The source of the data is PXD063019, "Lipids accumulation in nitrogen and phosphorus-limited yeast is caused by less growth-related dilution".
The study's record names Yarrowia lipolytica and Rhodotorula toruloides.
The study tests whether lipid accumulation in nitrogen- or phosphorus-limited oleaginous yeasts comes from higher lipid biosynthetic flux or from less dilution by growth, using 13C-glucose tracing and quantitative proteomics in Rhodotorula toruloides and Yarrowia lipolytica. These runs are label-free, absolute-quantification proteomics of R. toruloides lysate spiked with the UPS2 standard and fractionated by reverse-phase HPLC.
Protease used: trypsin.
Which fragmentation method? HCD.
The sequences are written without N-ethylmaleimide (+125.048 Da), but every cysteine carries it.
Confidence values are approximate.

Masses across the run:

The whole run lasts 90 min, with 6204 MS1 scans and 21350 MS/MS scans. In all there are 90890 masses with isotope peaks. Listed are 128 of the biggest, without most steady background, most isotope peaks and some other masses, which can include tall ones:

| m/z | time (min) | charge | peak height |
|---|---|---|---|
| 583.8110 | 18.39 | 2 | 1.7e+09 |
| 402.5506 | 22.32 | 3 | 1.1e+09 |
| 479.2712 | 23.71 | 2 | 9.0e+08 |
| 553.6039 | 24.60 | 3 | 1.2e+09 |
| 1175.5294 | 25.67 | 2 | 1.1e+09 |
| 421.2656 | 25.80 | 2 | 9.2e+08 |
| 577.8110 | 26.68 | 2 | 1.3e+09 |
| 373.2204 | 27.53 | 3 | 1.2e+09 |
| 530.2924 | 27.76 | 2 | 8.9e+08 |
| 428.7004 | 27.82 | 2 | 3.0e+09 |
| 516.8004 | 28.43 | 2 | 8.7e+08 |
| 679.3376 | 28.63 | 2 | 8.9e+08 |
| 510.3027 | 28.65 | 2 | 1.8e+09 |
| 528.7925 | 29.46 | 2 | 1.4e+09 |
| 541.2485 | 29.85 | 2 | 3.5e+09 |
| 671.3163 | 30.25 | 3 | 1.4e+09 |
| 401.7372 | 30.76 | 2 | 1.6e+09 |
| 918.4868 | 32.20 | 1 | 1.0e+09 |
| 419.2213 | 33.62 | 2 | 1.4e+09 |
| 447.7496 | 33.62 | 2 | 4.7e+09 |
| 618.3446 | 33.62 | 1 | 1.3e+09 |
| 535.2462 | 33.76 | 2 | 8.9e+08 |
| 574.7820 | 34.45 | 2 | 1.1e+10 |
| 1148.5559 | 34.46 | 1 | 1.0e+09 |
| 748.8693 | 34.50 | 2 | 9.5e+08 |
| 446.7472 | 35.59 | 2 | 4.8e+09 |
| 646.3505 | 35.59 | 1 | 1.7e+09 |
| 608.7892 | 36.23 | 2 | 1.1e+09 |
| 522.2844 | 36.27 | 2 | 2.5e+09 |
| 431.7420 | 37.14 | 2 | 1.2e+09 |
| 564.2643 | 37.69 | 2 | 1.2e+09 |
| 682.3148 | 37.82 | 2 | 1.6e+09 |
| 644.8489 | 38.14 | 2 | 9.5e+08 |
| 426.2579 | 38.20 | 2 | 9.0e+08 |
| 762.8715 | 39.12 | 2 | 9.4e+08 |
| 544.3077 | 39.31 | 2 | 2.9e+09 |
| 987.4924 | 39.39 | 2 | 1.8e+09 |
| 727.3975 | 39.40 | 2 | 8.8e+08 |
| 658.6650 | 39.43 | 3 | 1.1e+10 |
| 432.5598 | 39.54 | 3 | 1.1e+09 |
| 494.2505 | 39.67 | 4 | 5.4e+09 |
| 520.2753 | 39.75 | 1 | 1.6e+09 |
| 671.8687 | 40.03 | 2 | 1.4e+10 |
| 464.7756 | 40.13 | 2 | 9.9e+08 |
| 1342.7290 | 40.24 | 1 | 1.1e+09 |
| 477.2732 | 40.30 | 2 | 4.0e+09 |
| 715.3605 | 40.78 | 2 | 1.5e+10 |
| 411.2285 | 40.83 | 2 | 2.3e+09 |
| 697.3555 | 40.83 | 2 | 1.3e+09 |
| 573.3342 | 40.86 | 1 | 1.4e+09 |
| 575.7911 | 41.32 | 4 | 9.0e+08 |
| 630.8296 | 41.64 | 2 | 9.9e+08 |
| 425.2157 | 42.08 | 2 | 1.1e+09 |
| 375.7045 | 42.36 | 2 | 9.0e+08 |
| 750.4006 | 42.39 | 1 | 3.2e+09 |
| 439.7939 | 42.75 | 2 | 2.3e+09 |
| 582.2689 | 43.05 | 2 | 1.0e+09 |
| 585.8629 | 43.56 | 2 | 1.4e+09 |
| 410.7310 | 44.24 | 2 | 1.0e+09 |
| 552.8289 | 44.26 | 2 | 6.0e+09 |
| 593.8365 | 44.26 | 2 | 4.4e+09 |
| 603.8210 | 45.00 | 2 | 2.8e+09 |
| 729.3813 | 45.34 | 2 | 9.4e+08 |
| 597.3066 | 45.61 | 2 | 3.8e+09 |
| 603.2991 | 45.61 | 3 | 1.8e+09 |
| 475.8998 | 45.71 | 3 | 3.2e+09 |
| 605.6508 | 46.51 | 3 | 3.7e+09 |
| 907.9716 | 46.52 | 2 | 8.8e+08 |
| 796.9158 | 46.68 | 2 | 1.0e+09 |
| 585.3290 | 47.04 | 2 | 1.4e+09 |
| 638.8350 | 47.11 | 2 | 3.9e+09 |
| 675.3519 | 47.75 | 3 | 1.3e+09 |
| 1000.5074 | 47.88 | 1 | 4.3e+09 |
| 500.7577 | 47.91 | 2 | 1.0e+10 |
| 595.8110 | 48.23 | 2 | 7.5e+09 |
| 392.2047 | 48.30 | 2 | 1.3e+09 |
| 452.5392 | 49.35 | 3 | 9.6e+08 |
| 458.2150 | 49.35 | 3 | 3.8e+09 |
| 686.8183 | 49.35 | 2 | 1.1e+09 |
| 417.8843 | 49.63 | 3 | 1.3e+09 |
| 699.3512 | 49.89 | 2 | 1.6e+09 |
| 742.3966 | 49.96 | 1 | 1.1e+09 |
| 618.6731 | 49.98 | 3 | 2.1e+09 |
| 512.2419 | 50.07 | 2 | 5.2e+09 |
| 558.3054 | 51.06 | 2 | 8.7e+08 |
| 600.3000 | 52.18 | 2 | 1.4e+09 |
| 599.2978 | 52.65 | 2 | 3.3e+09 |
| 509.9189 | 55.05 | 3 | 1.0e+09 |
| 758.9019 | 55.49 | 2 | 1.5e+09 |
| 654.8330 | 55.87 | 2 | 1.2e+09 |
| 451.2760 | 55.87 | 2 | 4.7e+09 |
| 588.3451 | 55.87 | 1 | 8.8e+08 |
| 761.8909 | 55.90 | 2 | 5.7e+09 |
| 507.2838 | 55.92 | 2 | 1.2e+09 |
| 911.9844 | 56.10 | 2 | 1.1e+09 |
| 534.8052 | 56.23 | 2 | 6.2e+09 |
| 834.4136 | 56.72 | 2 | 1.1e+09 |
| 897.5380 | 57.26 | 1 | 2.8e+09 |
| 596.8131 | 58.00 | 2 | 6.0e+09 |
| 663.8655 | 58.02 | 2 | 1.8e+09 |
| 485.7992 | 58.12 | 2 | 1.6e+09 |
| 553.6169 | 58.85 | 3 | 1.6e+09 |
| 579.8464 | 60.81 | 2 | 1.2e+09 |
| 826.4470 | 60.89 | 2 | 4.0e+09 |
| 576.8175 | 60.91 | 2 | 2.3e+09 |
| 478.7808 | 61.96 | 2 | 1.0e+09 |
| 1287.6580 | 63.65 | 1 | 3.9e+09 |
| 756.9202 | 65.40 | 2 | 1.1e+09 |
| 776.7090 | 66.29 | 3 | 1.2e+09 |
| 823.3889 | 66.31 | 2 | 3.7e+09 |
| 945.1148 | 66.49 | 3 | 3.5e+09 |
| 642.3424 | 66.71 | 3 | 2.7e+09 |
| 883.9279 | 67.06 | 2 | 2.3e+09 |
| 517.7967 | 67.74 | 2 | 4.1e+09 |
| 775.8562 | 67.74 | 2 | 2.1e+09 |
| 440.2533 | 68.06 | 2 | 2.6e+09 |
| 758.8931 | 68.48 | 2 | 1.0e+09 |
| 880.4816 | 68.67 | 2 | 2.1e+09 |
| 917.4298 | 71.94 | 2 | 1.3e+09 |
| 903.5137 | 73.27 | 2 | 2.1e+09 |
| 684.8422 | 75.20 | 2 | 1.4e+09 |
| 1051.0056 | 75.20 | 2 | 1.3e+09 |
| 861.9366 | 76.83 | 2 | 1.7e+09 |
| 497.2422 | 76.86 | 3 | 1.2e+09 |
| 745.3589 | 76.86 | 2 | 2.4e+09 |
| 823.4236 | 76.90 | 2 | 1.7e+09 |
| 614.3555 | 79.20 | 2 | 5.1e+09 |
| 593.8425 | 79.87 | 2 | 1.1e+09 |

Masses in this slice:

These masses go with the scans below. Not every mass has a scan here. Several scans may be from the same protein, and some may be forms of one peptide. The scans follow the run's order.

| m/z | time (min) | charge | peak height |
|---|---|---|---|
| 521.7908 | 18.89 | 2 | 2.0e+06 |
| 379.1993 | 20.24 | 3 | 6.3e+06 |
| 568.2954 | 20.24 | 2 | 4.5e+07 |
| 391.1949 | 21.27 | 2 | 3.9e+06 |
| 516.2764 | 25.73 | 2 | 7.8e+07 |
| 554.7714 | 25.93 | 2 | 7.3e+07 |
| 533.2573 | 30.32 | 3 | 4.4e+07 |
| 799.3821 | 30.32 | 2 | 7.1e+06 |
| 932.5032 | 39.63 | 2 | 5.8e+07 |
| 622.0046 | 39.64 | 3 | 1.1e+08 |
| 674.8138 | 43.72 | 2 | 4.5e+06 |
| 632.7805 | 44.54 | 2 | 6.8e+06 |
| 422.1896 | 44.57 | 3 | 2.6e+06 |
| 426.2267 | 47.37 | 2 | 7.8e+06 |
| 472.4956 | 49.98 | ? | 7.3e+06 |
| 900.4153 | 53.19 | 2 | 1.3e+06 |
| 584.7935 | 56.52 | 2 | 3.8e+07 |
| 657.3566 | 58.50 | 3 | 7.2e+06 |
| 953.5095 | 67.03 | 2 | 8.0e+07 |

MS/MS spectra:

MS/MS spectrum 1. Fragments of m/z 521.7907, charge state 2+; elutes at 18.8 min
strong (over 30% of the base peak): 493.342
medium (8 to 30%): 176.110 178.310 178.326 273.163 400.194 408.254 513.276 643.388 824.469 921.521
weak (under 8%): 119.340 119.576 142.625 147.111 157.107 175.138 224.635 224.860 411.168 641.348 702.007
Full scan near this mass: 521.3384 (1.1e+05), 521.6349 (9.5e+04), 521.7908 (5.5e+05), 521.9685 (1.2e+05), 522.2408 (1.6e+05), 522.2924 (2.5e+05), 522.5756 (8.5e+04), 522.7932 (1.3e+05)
Annotation: 157.107 y1-H2O, 400.194 b3, 513.276 b4, 641.348 b5, 643.388 y6
Best candidate: RQDLQAVGR
Estimated probability: 0.65
Alternative assignments: none found

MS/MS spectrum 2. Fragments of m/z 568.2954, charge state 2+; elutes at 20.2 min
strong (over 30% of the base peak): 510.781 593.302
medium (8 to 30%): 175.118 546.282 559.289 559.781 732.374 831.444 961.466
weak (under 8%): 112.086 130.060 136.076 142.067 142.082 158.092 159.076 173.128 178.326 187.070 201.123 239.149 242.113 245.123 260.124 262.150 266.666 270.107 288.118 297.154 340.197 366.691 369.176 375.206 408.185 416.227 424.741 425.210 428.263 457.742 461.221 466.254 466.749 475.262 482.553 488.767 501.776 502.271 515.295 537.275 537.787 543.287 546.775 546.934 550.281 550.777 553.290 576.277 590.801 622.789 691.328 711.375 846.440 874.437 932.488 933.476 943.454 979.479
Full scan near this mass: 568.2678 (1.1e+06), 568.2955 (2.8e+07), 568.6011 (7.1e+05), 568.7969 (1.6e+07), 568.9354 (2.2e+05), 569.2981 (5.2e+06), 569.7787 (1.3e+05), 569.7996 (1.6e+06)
Annotation: 112.086 imm R-NH3, 136.076 imm Y, 158.092 y1-NH3, 159.076 a2, 173.128 TV-CO internal, 175.118 y1, 187.070 b2, 201.123 TV internal, 245.123 y2-NH3, 260.124 a3, 262.150 y2, 270.107 b3-H2O, 288.118 b3, 297.154 y5++, 366.691 y6-NH3++, 369.176 b4-H2O, 375.206 y6++, 408.185 y3-NH3, 416.227 y7-NH3++, 424.741 y7++, 425.210 y3, 428.263 ATVR internal, 466.254 y8-H2O++, 466.749 y8-NH3++, 475.262 y8++, 501.776 y9-H2O++, 502.271 y9-NH3++, 510.781 y9++, 543.287 b5, 559.289 parent-H2O++, 559.781 parent-NH3++, 576.277 y5-NH3, 593.302 y5, 711.375 b7, 732.374 y6-NH3, 831.444 y7-NH3, 846.440 a8, 874.437 b8, 932.488 y8-NH3, 933.476 a9, 943.454 b9-H2O, 961.466 b9
Best candidate: DATVRPAYSR
Estimated probability: 0.99
Alternative assignments: none found

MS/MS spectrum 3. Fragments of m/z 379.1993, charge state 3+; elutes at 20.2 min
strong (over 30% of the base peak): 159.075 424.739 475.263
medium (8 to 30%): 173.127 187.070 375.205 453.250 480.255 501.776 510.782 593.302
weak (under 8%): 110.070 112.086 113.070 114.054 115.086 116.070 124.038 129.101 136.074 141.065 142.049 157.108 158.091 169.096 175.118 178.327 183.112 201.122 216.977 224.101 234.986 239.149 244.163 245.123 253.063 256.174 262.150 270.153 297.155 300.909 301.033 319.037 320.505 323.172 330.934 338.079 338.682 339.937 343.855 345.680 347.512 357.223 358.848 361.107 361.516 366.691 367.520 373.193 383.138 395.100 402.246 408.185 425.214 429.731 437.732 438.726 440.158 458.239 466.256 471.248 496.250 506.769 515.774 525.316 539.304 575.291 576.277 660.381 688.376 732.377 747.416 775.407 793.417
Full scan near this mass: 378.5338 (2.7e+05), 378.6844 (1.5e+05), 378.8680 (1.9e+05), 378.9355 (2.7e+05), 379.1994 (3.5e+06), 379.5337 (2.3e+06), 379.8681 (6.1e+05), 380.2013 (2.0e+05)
Same neutral mass as scan 2, at another charge and at about the same time. The peaks in common include that scan's y2, y3, y5, y5++, y6++, y7++, y8++ and y9++.
Annotation: 112.086 imm R-NH3, 136.074 imm Y, 157.108 y1-H2O, 158.091 y1-NH3, 159.075 a2, 169.096 PA internal, 173.127 TV-CO internal, 175.118 y1, 183.112 TV-H2O internal, 187.070 b2, 201.122 TV internal, 245.123 y2-NH3, 256.174 VR internal, 262.150 y2, 297.155 y5++, 357.223 TVR internal, 366.691 y6-NH3++, 373.193 parent-H2O+++, 375.205 y6++, 408.185 y3-NH3, 424.739 y7++, 425.214 y3, 466.256 y8-H2O++, 475.263 y8++, 496.250 y4, 501.776 y9-H2O++, 510.782 y9++, 575.291 y5-H2O, 576.277 y5-NH3, 593.302 y5, 732.377 y6-NH3
Best candidate: DATVRPAYSR
Estimated probability: 0.99
Alternative assignments: none found

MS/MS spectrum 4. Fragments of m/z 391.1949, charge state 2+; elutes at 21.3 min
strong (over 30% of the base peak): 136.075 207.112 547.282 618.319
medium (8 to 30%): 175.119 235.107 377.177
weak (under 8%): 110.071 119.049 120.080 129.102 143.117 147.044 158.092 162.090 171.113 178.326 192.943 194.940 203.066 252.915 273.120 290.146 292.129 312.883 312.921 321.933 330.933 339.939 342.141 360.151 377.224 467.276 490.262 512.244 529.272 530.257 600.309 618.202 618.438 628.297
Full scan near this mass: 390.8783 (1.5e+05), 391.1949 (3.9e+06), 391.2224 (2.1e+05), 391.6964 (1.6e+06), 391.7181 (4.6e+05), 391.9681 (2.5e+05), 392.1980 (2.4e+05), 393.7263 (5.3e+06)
Annotation: 136.075 imm Y, 143.117 GI-CO internal, 158.092 y1-NH3, 171.113 GI internal, 175.119 y1, 203.066 SD internal, 207.112 a2, 235.107 b2, 273.120 y2-NH3, 290.146 y2, 292.129 b3, 360.151 y3-NH3, 377.177 y3, 490.262 y4, 529.272 y5-H2O, 530.257 y5-NH3, 547.282 y5, 600.309 y6-H2O, 618.319 y6
Best candidate: YAGISDR
Estimated probability: 0.99
Alternative assignments: none found

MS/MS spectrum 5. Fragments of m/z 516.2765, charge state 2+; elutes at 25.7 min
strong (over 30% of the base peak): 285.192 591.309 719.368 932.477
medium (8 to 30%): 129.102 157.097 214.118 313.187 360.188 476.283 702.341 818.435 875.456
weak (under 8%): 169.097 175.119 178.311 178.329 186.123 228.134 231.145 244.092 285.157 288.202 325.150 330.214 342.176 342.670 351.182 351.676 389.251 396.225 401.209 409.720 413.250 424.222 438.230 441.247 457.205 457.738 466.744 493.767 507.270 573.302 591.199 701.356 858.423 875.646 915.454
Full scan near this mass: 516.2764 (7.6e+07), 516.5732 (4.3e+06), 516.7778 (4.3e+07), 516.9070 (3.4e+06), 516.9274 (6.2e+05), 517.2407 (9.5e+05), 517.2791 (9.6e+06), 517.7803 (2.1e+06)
Annotation: 129.102 a2, 157.097 b2, 175.119 y1, 186.123 a3, 214.118 b3, 228.134 VQ internal, 244.092 QD internal, 285.157 GVQ internal, 285.192 a4, 288.202 y2, 313.187 b4, 342.176 GGVQ internal, 351.182 y6-H2O++, 351.676 y6-NH3++, 360.188 y6++, 389.251 y3, 401.209 y7-NH3++, 409.720 y7++, 413.250 a5, 424.222 b5-NH3, 438.230 y8++, 441.247 b5, 457.738 y9-H2O++, 466.744 y9++, 476.283 y4, 507.270 parent-H2O++, 573.302 y5-H2O, 591.309 y5, 701.356 y6-H2O, 702.341 y6-NH3, 719.368 y6, 818.435 y7, 858.423 y8-NH3, 875.456 y8, 915.454 y9-NH3, 932.477 y9
Best candidate: VGGVQDSTIR
Estimated probability: 0.99
Alternative assignments: none found

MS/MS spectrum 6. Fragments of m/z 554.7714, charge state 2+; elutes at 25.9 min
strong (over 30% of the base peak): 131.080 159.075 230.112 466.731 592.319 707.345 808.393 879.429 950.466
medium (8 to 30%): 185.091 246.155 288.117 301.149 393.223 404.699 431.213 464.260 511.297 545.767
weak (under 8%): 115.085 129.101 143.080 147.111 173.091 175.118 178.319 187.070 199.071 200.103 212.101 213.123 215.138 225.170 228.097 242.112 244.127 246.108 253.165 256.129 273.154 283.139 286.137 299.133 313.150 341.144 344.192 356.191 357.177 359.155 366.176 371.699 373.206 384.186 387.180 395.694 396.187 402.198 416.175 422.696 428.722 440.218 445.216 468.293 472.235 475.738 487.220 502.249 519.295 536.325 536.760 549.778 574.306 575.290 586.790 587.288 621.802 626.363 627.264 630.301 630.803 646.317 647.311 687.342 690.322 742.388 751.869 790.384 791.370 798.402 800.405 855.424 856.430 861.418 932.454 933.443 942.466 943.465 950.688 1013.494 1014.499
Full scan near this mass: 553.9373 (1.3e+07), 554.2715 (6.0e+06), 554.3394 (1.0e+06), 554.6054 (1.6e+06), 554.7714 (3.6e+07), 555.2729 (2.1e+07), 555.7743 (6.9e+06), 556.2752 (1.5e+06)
Annotation: 115.085 AA-CO internal, 131.080 a2, 143.080 AA internal, 159.075 b2, 173.091 AT internal, 175.118 y1, 200.103 QA internal, 212.101 b3-H2O, 230.112 b3, 244.127 AAT internal, 246.155 y2, 273.154 a4, 283.139 b4-H2O, 301.149 b4, 359.155 AATD internal, 384.186 b5-H2O, 393.223 y3, 395.694 y7-H2O++, 396.187 y7-NH3++, 402.198 b5, 404.699 y7++, 416.175 ATDQ internal, 431.213 y8-H2O++, 440.218 y8++, 464.260 y4, 466.731 y9-H2O++, 475.738 y9++, 502.249 y10-H2O++, 545.767 parent-H2O++, 575.290 y5-NH3, 592.319 y5, 690.322 y6-NH3, 707.345 y6, 790.384 y7-H2O, 791.370 y7-NH3, 808.393 y7, 861.418 y8-H2O, 879.429 y8, 932.454 y9-H2O, 933.443 y9-NH3, 950.466 y9
Best candidate: SAAATDQAFAR
Estimated probability: 0.99
Alternative assignments: none found
Likely also present: TGEISGTASGGDSAHALK (3+), giving 147.111 y1, 288.117 b3, 468.293 y4, 626.363 y6, 798.402 y8, 855.424 y9, 942.466 y10, 1013.494 y11

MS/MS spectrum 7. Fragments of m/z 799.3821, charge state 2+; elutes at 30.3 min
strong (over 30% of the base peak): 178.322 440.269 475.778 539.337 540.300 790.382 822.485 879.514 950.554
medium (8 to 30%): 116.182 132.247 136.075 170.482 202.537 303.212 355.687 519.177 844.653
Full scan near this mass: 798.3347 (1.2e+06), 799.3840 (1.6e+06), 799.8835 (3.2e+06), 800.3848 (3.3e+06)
Annotation: 136.075 imm Y, 303.212 y2, 440.269 y3, 475.778 y9++, 519.177 b4, 539.337 y4, 540.300 y10++, 790.382 parent-H2O++, 822.485 y7, 879.514 y8, 950.554 y9
Best candidate: [-17.0265]-QEYDEAGPSVVHRK
Estimated probability: 0.99
Alternative assignments: none found

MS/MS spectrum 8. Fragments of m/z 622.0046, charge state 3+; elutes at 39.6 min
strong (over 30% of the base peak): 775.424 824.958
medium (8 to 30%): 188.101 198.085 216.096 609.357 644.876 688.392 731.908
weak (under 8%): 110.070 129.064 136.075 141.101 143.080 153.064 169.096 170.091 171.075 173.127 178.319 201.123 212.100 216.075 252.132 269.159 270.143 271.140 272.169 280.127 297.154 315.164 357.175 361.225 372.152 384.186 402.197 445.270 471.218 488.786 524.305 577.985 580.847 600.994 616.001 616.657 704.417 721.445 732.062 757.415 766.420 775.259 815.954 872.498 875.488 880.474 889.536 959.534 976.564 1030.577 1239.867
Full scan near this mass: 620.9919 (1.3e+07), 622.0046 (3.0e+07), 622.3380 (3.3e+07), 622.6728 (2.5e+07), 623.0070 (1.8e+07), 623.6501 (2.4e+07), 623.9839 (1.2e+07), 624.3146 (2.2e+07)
Annotation: 129.064 AG internal, 141.101 PA-CO internal, 169.096 PA internal, 173.127 TV-CO internal, 188.101 a2, 198.085 b2-H2O, 201.123 TV internal, 216.096 b2, 272.169 y2, 297.154 b3-H2O, 315.164 b3, 361.225 y6++, 384.186 b4-H2O, 402.197 b4, 445.270 y8++, 471.218 b5-H2O, 488.786 y9++, 524.305 y10++, 580.847 y11++, 609.357 y12++, 616.001 parent-H2O+++, 644.876 y13++, 688.392 y14++, 704.417 y6-NH3, 721.445 y6, 731.908 y15++, 766.420 y16-H2O++, 775.424 y16++, 815.954 y17-H2O++, 824.958 y17++, 875.488 y18++, 889.536 y8, 959.534 y9-NH3, 976.564 y9, 1030.577 y10-NH3
Best candidate: NTVSSSAGLASPAPPVRPR
Estimated probability: 0.99
Alternative assignments: none found

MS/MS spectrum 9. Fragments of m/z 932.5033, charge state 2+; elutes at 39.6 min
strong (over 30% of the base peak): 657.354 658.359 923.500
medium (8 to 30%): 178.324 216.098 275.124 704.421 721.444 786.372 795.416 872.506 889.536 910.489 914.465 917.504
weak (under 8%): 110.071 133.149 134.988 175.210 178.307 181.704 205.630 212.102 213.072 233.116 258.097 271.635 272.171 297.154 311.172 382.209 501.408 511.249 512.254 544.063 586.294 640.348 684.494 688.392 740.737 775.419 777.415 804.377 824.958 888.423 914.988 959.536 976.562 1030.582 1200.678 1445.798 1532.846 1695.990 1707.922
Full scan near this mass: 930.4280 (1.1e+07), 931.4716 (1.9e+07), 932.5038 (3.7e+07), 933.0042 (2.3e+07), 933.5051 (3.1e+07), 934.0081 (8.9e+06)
The same neutral mass as scan 8, at another charge and at about the same time. The peaks in common include scan 8's b2, y2, y6, y8, y9, y14++, y16++ and y17++.
Annotation: 216.098 b2, 272.171 y2, 297.154 b3-H2O, 688.392 y14++, 704.421 y6-NH3, 721.444 y6, 775.419 y16++, 824.958 y17++, 872.506 y8-NH3, 889.536 y8, 923.500 parent-H2O++, 959.536 y9-NH3, 976.562 y9, 1030.582 y10-NH3, 1200.678 y12-NH3
Best candidate: NTVSSSAGLASPAPPVRPR
Estimated probability: 0.90
Alternative assignments: none found

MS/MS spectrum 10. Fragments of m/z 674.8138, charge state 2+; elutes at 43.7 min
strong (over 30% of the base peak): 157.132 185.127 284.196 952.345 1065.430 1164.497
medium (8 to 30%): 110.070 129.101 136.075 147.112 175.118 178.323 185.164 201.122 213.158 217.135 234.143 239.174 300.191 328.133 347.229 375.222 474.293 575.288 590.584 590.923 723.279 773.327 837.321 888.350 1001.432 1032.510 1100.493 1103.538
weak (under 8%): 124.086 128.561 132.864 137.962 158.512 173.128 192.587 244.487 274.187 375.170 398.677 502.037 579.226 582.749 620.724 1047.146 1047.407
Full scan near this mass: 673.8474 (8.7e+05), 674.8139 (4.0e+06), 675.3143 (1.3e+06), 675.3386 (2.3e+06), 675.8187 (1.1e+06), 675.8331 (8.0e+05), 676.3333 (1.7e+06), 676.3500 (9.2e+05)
Annotation: 129.101 y1-H2O, 147.112 y1, 157.132 a2, 185.127 b2, 185.164 LV-CO internal, 213.158 LV internal, 284.196 b3, 375.170 y2, 579.226 y4, 582.749 y10++, 723.279 y6, 773.327 y7-CH4SO, 837.321 y7, 888.350 y8-CH4SO, 952.345 y8, 1001.432 y9-CH4SO, 1047.407 y9-H2O, 1065.430 y9, 1100.493 y10-CH4SO, 1164.497 y10
Best candidate: ALVIDNGSGM[+15.9949]CK
Estimated probability: 0.99
Alternative assignments: none found

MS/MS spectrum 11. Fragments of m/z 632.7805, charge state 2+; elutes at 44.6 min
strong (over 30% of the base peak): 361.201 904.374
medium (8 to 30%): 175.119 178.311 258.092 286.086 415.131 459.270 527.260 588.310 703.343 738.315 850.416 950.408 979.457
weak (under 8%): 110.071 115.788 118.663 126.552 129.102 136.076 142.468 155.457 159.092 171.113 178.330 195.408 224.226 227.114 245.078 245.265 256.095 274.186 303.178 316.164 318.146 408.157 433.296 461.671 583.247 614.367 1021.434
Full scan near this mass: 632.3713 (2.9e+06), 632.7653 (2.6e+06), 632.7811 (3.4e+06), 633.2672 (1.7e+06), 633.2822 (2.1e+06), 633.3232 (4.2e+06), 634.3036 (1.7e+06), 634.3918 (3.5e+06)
Annotation: 159.092 imm W, 175.119 y1, 227.114 b2-NH3, 361.201 y2, 527.260 b5, 738.315 y5, 904.374 b8, 950.408 y7, 1021.434 y8
Best candidate: SRAPDMMDWR
Estimated probability: 0.90
Alternative assignments: none found

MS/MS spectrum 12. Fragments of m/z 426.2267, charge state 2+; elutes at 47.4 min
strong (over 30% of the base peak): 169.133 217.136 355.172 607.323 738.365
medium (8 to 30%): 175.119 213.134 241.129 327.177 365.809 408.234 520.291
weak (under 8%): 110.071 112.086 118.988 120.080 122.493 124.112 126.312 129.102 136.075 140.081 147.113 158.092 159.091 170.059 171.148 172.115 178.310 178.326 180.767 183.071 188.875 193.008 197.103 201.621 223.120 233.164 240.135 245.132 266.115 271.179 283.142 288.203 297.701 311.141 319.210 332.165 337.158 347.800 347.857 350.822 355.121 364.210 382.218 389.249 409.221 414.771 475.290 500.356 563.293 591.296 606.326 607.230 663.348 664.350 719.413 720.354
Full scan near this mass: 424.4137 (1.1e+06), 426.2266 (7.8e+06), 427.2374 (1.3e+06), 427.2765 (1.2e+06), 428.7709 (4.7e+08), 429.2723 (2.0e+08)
Annotation: 112.086 imm R-NH3, 158.092 y1-NH3, 175.119 y1, 217.136 a2, 245.132 b2, 271.179 y2-NH3, 288.203 y2, 332.165 b3, 389.249 y3, 520.291 y4, 607.323 y5, 720.354 y6-H2O, 738.365 y6
Best candidate: LMSMTLR
Estimated probability: 0.99
Alternative assignments: none found

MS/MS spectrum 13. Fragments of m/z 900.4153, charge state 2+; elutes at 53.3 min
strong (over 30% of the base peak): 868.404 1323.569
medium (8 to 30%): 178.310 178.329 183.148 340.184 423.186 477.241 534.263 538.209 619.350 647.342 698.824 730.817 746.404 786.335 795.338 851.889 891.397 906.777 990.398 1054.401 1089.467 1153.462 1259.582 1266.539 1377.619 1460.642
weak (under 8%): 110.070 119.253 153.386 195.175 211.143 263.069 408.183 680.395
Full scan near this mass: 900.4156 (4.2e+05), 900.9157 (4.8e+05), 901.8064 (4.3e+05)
Annotation: 110.070 imm H, 183.148 a2, 211.143 b2, 340.184 b3, 423.186 y3, 477.241 b4, 534.263 b5, 538.209 y4, 619.350 a6, 647.342 b6, 698.824 y12-CH4SO++, 730.817 y12++, 746.404 b7, 786.335 y13-H2O++, 795.338 y13++, 851.889 y14++, 868.404 parent-CH4SO++, 891.397 parent-H2O++, 990.398 y8-CH4SO, 1054.401 y8, 1089.467 y9-CH4SO, 1153.462 y9, 1259.582 y11-CH4SO, 1266.539 y10, 1323.569 y11, 1377.619 b12, 1460.642 y12
Best candidate: PIEHGIVTNWDDM[+15.9949]EK
Estimated probability: 0.99
Alternative assignments: none found

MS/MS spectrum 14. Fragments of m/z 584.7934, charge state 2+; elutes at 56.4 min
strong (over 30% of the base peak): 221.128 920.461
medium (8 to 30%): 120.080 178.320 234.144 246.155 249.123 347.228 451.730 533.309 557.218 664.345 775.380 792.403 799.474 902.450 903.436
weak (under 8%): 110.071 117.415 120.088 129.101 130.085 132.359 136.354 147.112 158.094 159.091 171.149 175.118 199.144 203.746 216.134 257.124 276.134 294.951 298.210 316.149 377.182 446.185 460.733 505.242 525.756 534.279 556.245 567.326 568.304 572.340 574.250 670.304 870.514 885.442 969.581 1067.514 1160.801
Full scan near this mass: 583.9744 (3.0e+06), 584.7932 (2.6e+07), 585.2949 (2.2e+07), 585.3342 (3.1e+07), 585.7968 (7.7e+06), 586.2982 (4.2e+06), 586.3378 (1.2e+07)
Annotation: 120.080 imm F, 129.101 y1-H2O, 130.085 y1-NH3, 147.112 y1, 159.091 imm W, 216.134 y2-H2O, 221.128 a2, 234.144 y2, 249.123 b2, 257.124 QQ internal, 276.134 FQ internal, 347.228 y3, 377.182 b3, 446.185 QMW internal, 451.730 y7-H2O++, 460.733 y7++, 505.242 b4, 525.756 y8-NH3++, 533.309 y4, 534.279 y8++, 664.345 y5, 775.380 y6-NH3, 792.403 y6, 902.450 y7-H2O, 903.436 y7-NH3, 920.461 y7, 1067.514 y8
Best candidate: TFQQMWISK
Estimated probability: 0.99
Alternative assignments: none found

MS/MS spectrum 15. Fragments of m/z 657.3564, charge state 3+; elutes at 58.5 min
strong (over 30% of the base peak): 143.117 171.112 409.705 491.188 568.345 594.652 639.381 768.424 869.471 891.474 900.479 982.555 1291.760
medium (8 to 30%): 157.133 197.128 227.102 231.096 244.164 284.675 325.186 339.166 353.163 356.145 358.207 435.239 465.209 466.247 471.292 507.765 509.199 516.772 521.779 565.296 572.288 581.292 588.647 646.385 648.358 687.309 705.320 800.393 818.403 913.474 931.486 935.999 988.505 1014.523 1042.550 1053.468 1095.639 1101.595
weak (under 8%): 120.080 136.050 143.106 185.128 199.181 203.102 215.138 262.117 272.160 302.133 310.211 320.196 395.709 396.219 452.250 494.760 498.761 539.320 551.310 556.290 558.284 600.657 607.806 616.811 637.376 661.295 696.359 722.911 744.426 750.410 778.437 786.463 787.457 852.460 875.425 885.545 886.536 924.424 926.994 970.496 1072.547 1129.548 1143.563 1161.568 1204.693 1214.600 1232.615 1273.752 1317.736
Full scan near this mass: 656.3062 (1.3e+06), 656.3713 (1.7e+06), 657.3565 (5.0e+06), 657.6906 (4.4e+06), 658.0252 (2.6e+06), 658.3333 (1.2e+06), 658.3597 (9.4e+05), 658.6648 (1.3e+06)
Annotation: 143.117 a2, 171.112 b2, 197.128 PV internal, 203.102 TE-CO internal, 215.138 LT internal, 227.102 PE internal, 231.096 TE internal, 244.164 y2, 284.675 y5++, 302.133 TEA internal, 310.211 PVL internal, 320.196 y6++, 325.186 PIN internal, 356.145 PEE internal, 358.207 y3, 435.239 y8++, 471.292 y4, 494.760 b9++, 509.199 PEEH[+15.9949] internal, 539.320 y10-H2O++, 568.345 y5, 600.657 y16+++, 637.376 y12-H2O++, 639.381 y6, 646.385 y12++, 661.295 b6-H2O, 705.320 PEEH[+15.9949]PV internal, 722.911 y13++, 750.410 y7-H2O, 768.424 y7, 869.471 y8, 875.425 b8, 891.474 y16-H2O++, 900.479 y16++, 926.994 y17-H2O++, 935.999 y17++, 970.496 b9-H2O, 982.555 y9, 988.505 b9, 1095.639 y10, 1101.595 b10, 1273.752 y12-H2O, 1291.760 y12
Best candidate: VAPEEH[+15.9949]PVLLTEAPINPK
Estimated probability: 0.45
Alternative assignments: VAPEEH[+15.9949]PVLLTEAPLNPK, probability 0.45

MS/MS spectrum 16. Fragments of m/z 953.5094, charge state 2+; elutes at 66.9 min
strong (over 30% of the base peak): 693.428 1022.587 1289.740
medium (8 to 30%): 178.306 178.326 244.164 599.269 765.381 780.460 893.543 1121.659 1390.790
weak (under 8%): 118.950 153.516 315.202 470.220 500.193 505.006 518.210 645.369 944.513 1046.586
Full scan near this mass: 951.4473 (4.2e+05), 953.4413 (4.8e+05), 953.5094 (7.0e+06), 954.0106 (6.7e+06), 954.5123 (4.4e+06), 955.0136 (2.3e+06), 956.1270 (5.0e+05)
Annotation: 244.164 y2, 315.202 y3, 599.269 b6-H2O, 645.369 y13++, 693.428 y7, 780.460 y8, 893.543 y9, 944.513 parent-H2O++, 1022.587 y10, 1121.659 y11, 1289.740 y13, 1390.790 y14
Best candidate: VEGTETPAVELSPPALAPK
Estimated probability: 0.99
Alternative assignments: none found

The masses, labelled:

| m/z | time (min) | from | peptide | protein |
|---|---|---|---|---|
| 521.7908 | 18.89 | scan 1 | RQDLQAVGR (uncertain) | BY PROTMAP: gi|342319729|gb|EGU11676.1| Proteophosphoglycan ppg4 [Rhodotorula glutinis ATCC 204091] (A0A0K3CK69), if the peptide is right |
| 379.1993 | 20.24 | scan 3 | DATVRPAYSR | Uncharacterized protein (A0A0K3CH97) |
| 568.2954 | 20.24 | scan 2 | DATVRPAYSR | Uncharacterized protein (A0A0K3CH97) |
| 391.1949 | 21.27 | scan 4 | YAGISDR | ACT1 |
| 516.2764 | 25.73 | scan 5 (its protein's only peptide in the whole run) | VGGVQDSTIR | Transcription initiation factor IIB (A0A0K3CAM4) (rests on one peptide) |
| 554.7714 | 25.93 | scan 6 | SAAATDQAFAR | BY PROTMAP: gi|472582264|gb|EMS19960.1| SH3 domain protein [Rhodosporidium toruloides NP11] gi|647399630|emb|CDR44528.1| RHTO0S09e05622g1_1 [Rhodosporidium toruloides] (A0A0K3CMR4) |
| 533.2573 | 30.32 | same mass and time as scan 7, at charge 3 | [-17.0265]-QEYDEAGPSVVHRK | ACT1 |
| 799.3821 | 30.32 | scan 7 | [-17.0265]-QEYDEAGPSVVHRK | ACT1 |
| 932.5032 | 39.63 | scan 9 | NTVSSSAGLASPAPPVRPR | Uncharacterized protein (A0A0K3CH97) |
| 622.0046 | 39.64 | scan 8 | NTVSSSAGLASPAPPVRPR | Uncharacterized protein (A0A0K3CH97) |
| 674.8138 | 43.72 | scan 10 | ALVIDNGSGM[+15.9949]CK | ACT1 |
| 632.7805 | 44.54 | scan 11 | SRAPDMMDWR | BY PROTMAP: gi|342319729|gb|EGU11676.1| Proteophosphoglycan ppg4 [Rhodotorula glutinis ATCC 204091] (A0A0K3CK69) |
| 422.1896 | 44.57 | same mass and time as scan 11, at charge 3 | SRAPDMMDWR | BY PROTMAP: gi|342319729|gb|EGU11676.1| Proteophosphoglycan ppg4 [Rhodotorula glutinis ATCC 204091] (A0A0K3CK69) |
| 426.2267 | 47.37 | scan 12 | LMSMTLR | BY PROTMAP: gi|342319729|gb|EGU11676.1| Proteophosphoglycan ppg4 [Rhodotorula glutinis ATCC 204091] (A0A0K3CK69) |
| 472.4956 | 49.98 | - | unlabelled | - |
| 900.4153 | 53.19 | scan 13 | PIEHGIVTNWDDM[+15.9949]EK | ACT1 |
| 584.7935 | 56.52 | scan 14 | TFQQMWISK | ACT1 |
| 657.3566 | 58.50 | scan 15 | VAPEEH[+15.9949]PVLLTEAPINPK (I or L uncertain) | ACT1 |
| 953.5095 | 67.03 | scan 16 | VEGTETPAVELSPPALAPK | BY PROTMAP: gi|472582264|gb|EMS19960.1| SH3 domain protein [Rhodosporidium toruloides NP11] gi|647399630|emb|CDR44528.1| RHTO0S09e05622g1_1 [Rhodosporidium toruloides] (A0A0K3CMR4) |

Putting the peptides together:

- Scans 2, 3, 8 and 9: 2 peptides of Uncharacterized protein (FGENESH: predicted gene_7.223, A0A0K3CH97). These scans cover residues 380-398 and 449-458 of its 642 residues.
- Scans 4, 7, 10, 13, 14 and 15: 6 peptides of Actin (ACT1, A0A061B6H5). These scans cover residues 7-18, 70-84, 96-113, 306-312 and 351-373 of its 375 residues.
- Scans 6 and 16: 2 peptides of BY PROTMAP: gi|472582264|gb|EMS19960.1| SH3 domain protein [Rhodosporidium toruloides NP11] gi|647399630|emb|CDR44528.1| RHTO0S09e05622g1_1 [Rhodosporidium toruloides] (FGENESH: predicted gene_11.112, A0A0K3CMR4). These scans cover residues 806-824 and 981-991 of its 1345 residues.
- Scans 11 and 12: 2 peptides of BY PROTMAP: gi|342319729|gb|EGU11676.1| Proteophosphoglycan ppg4 [Rhodotorula glutinis ATCC 204091] (FGENESH: predicted gene_6.404, A0A0K3CK69). These scans cover residues 3089-3095 and 3226-3235 of its 3827 residues. Scan 1 may belong here too.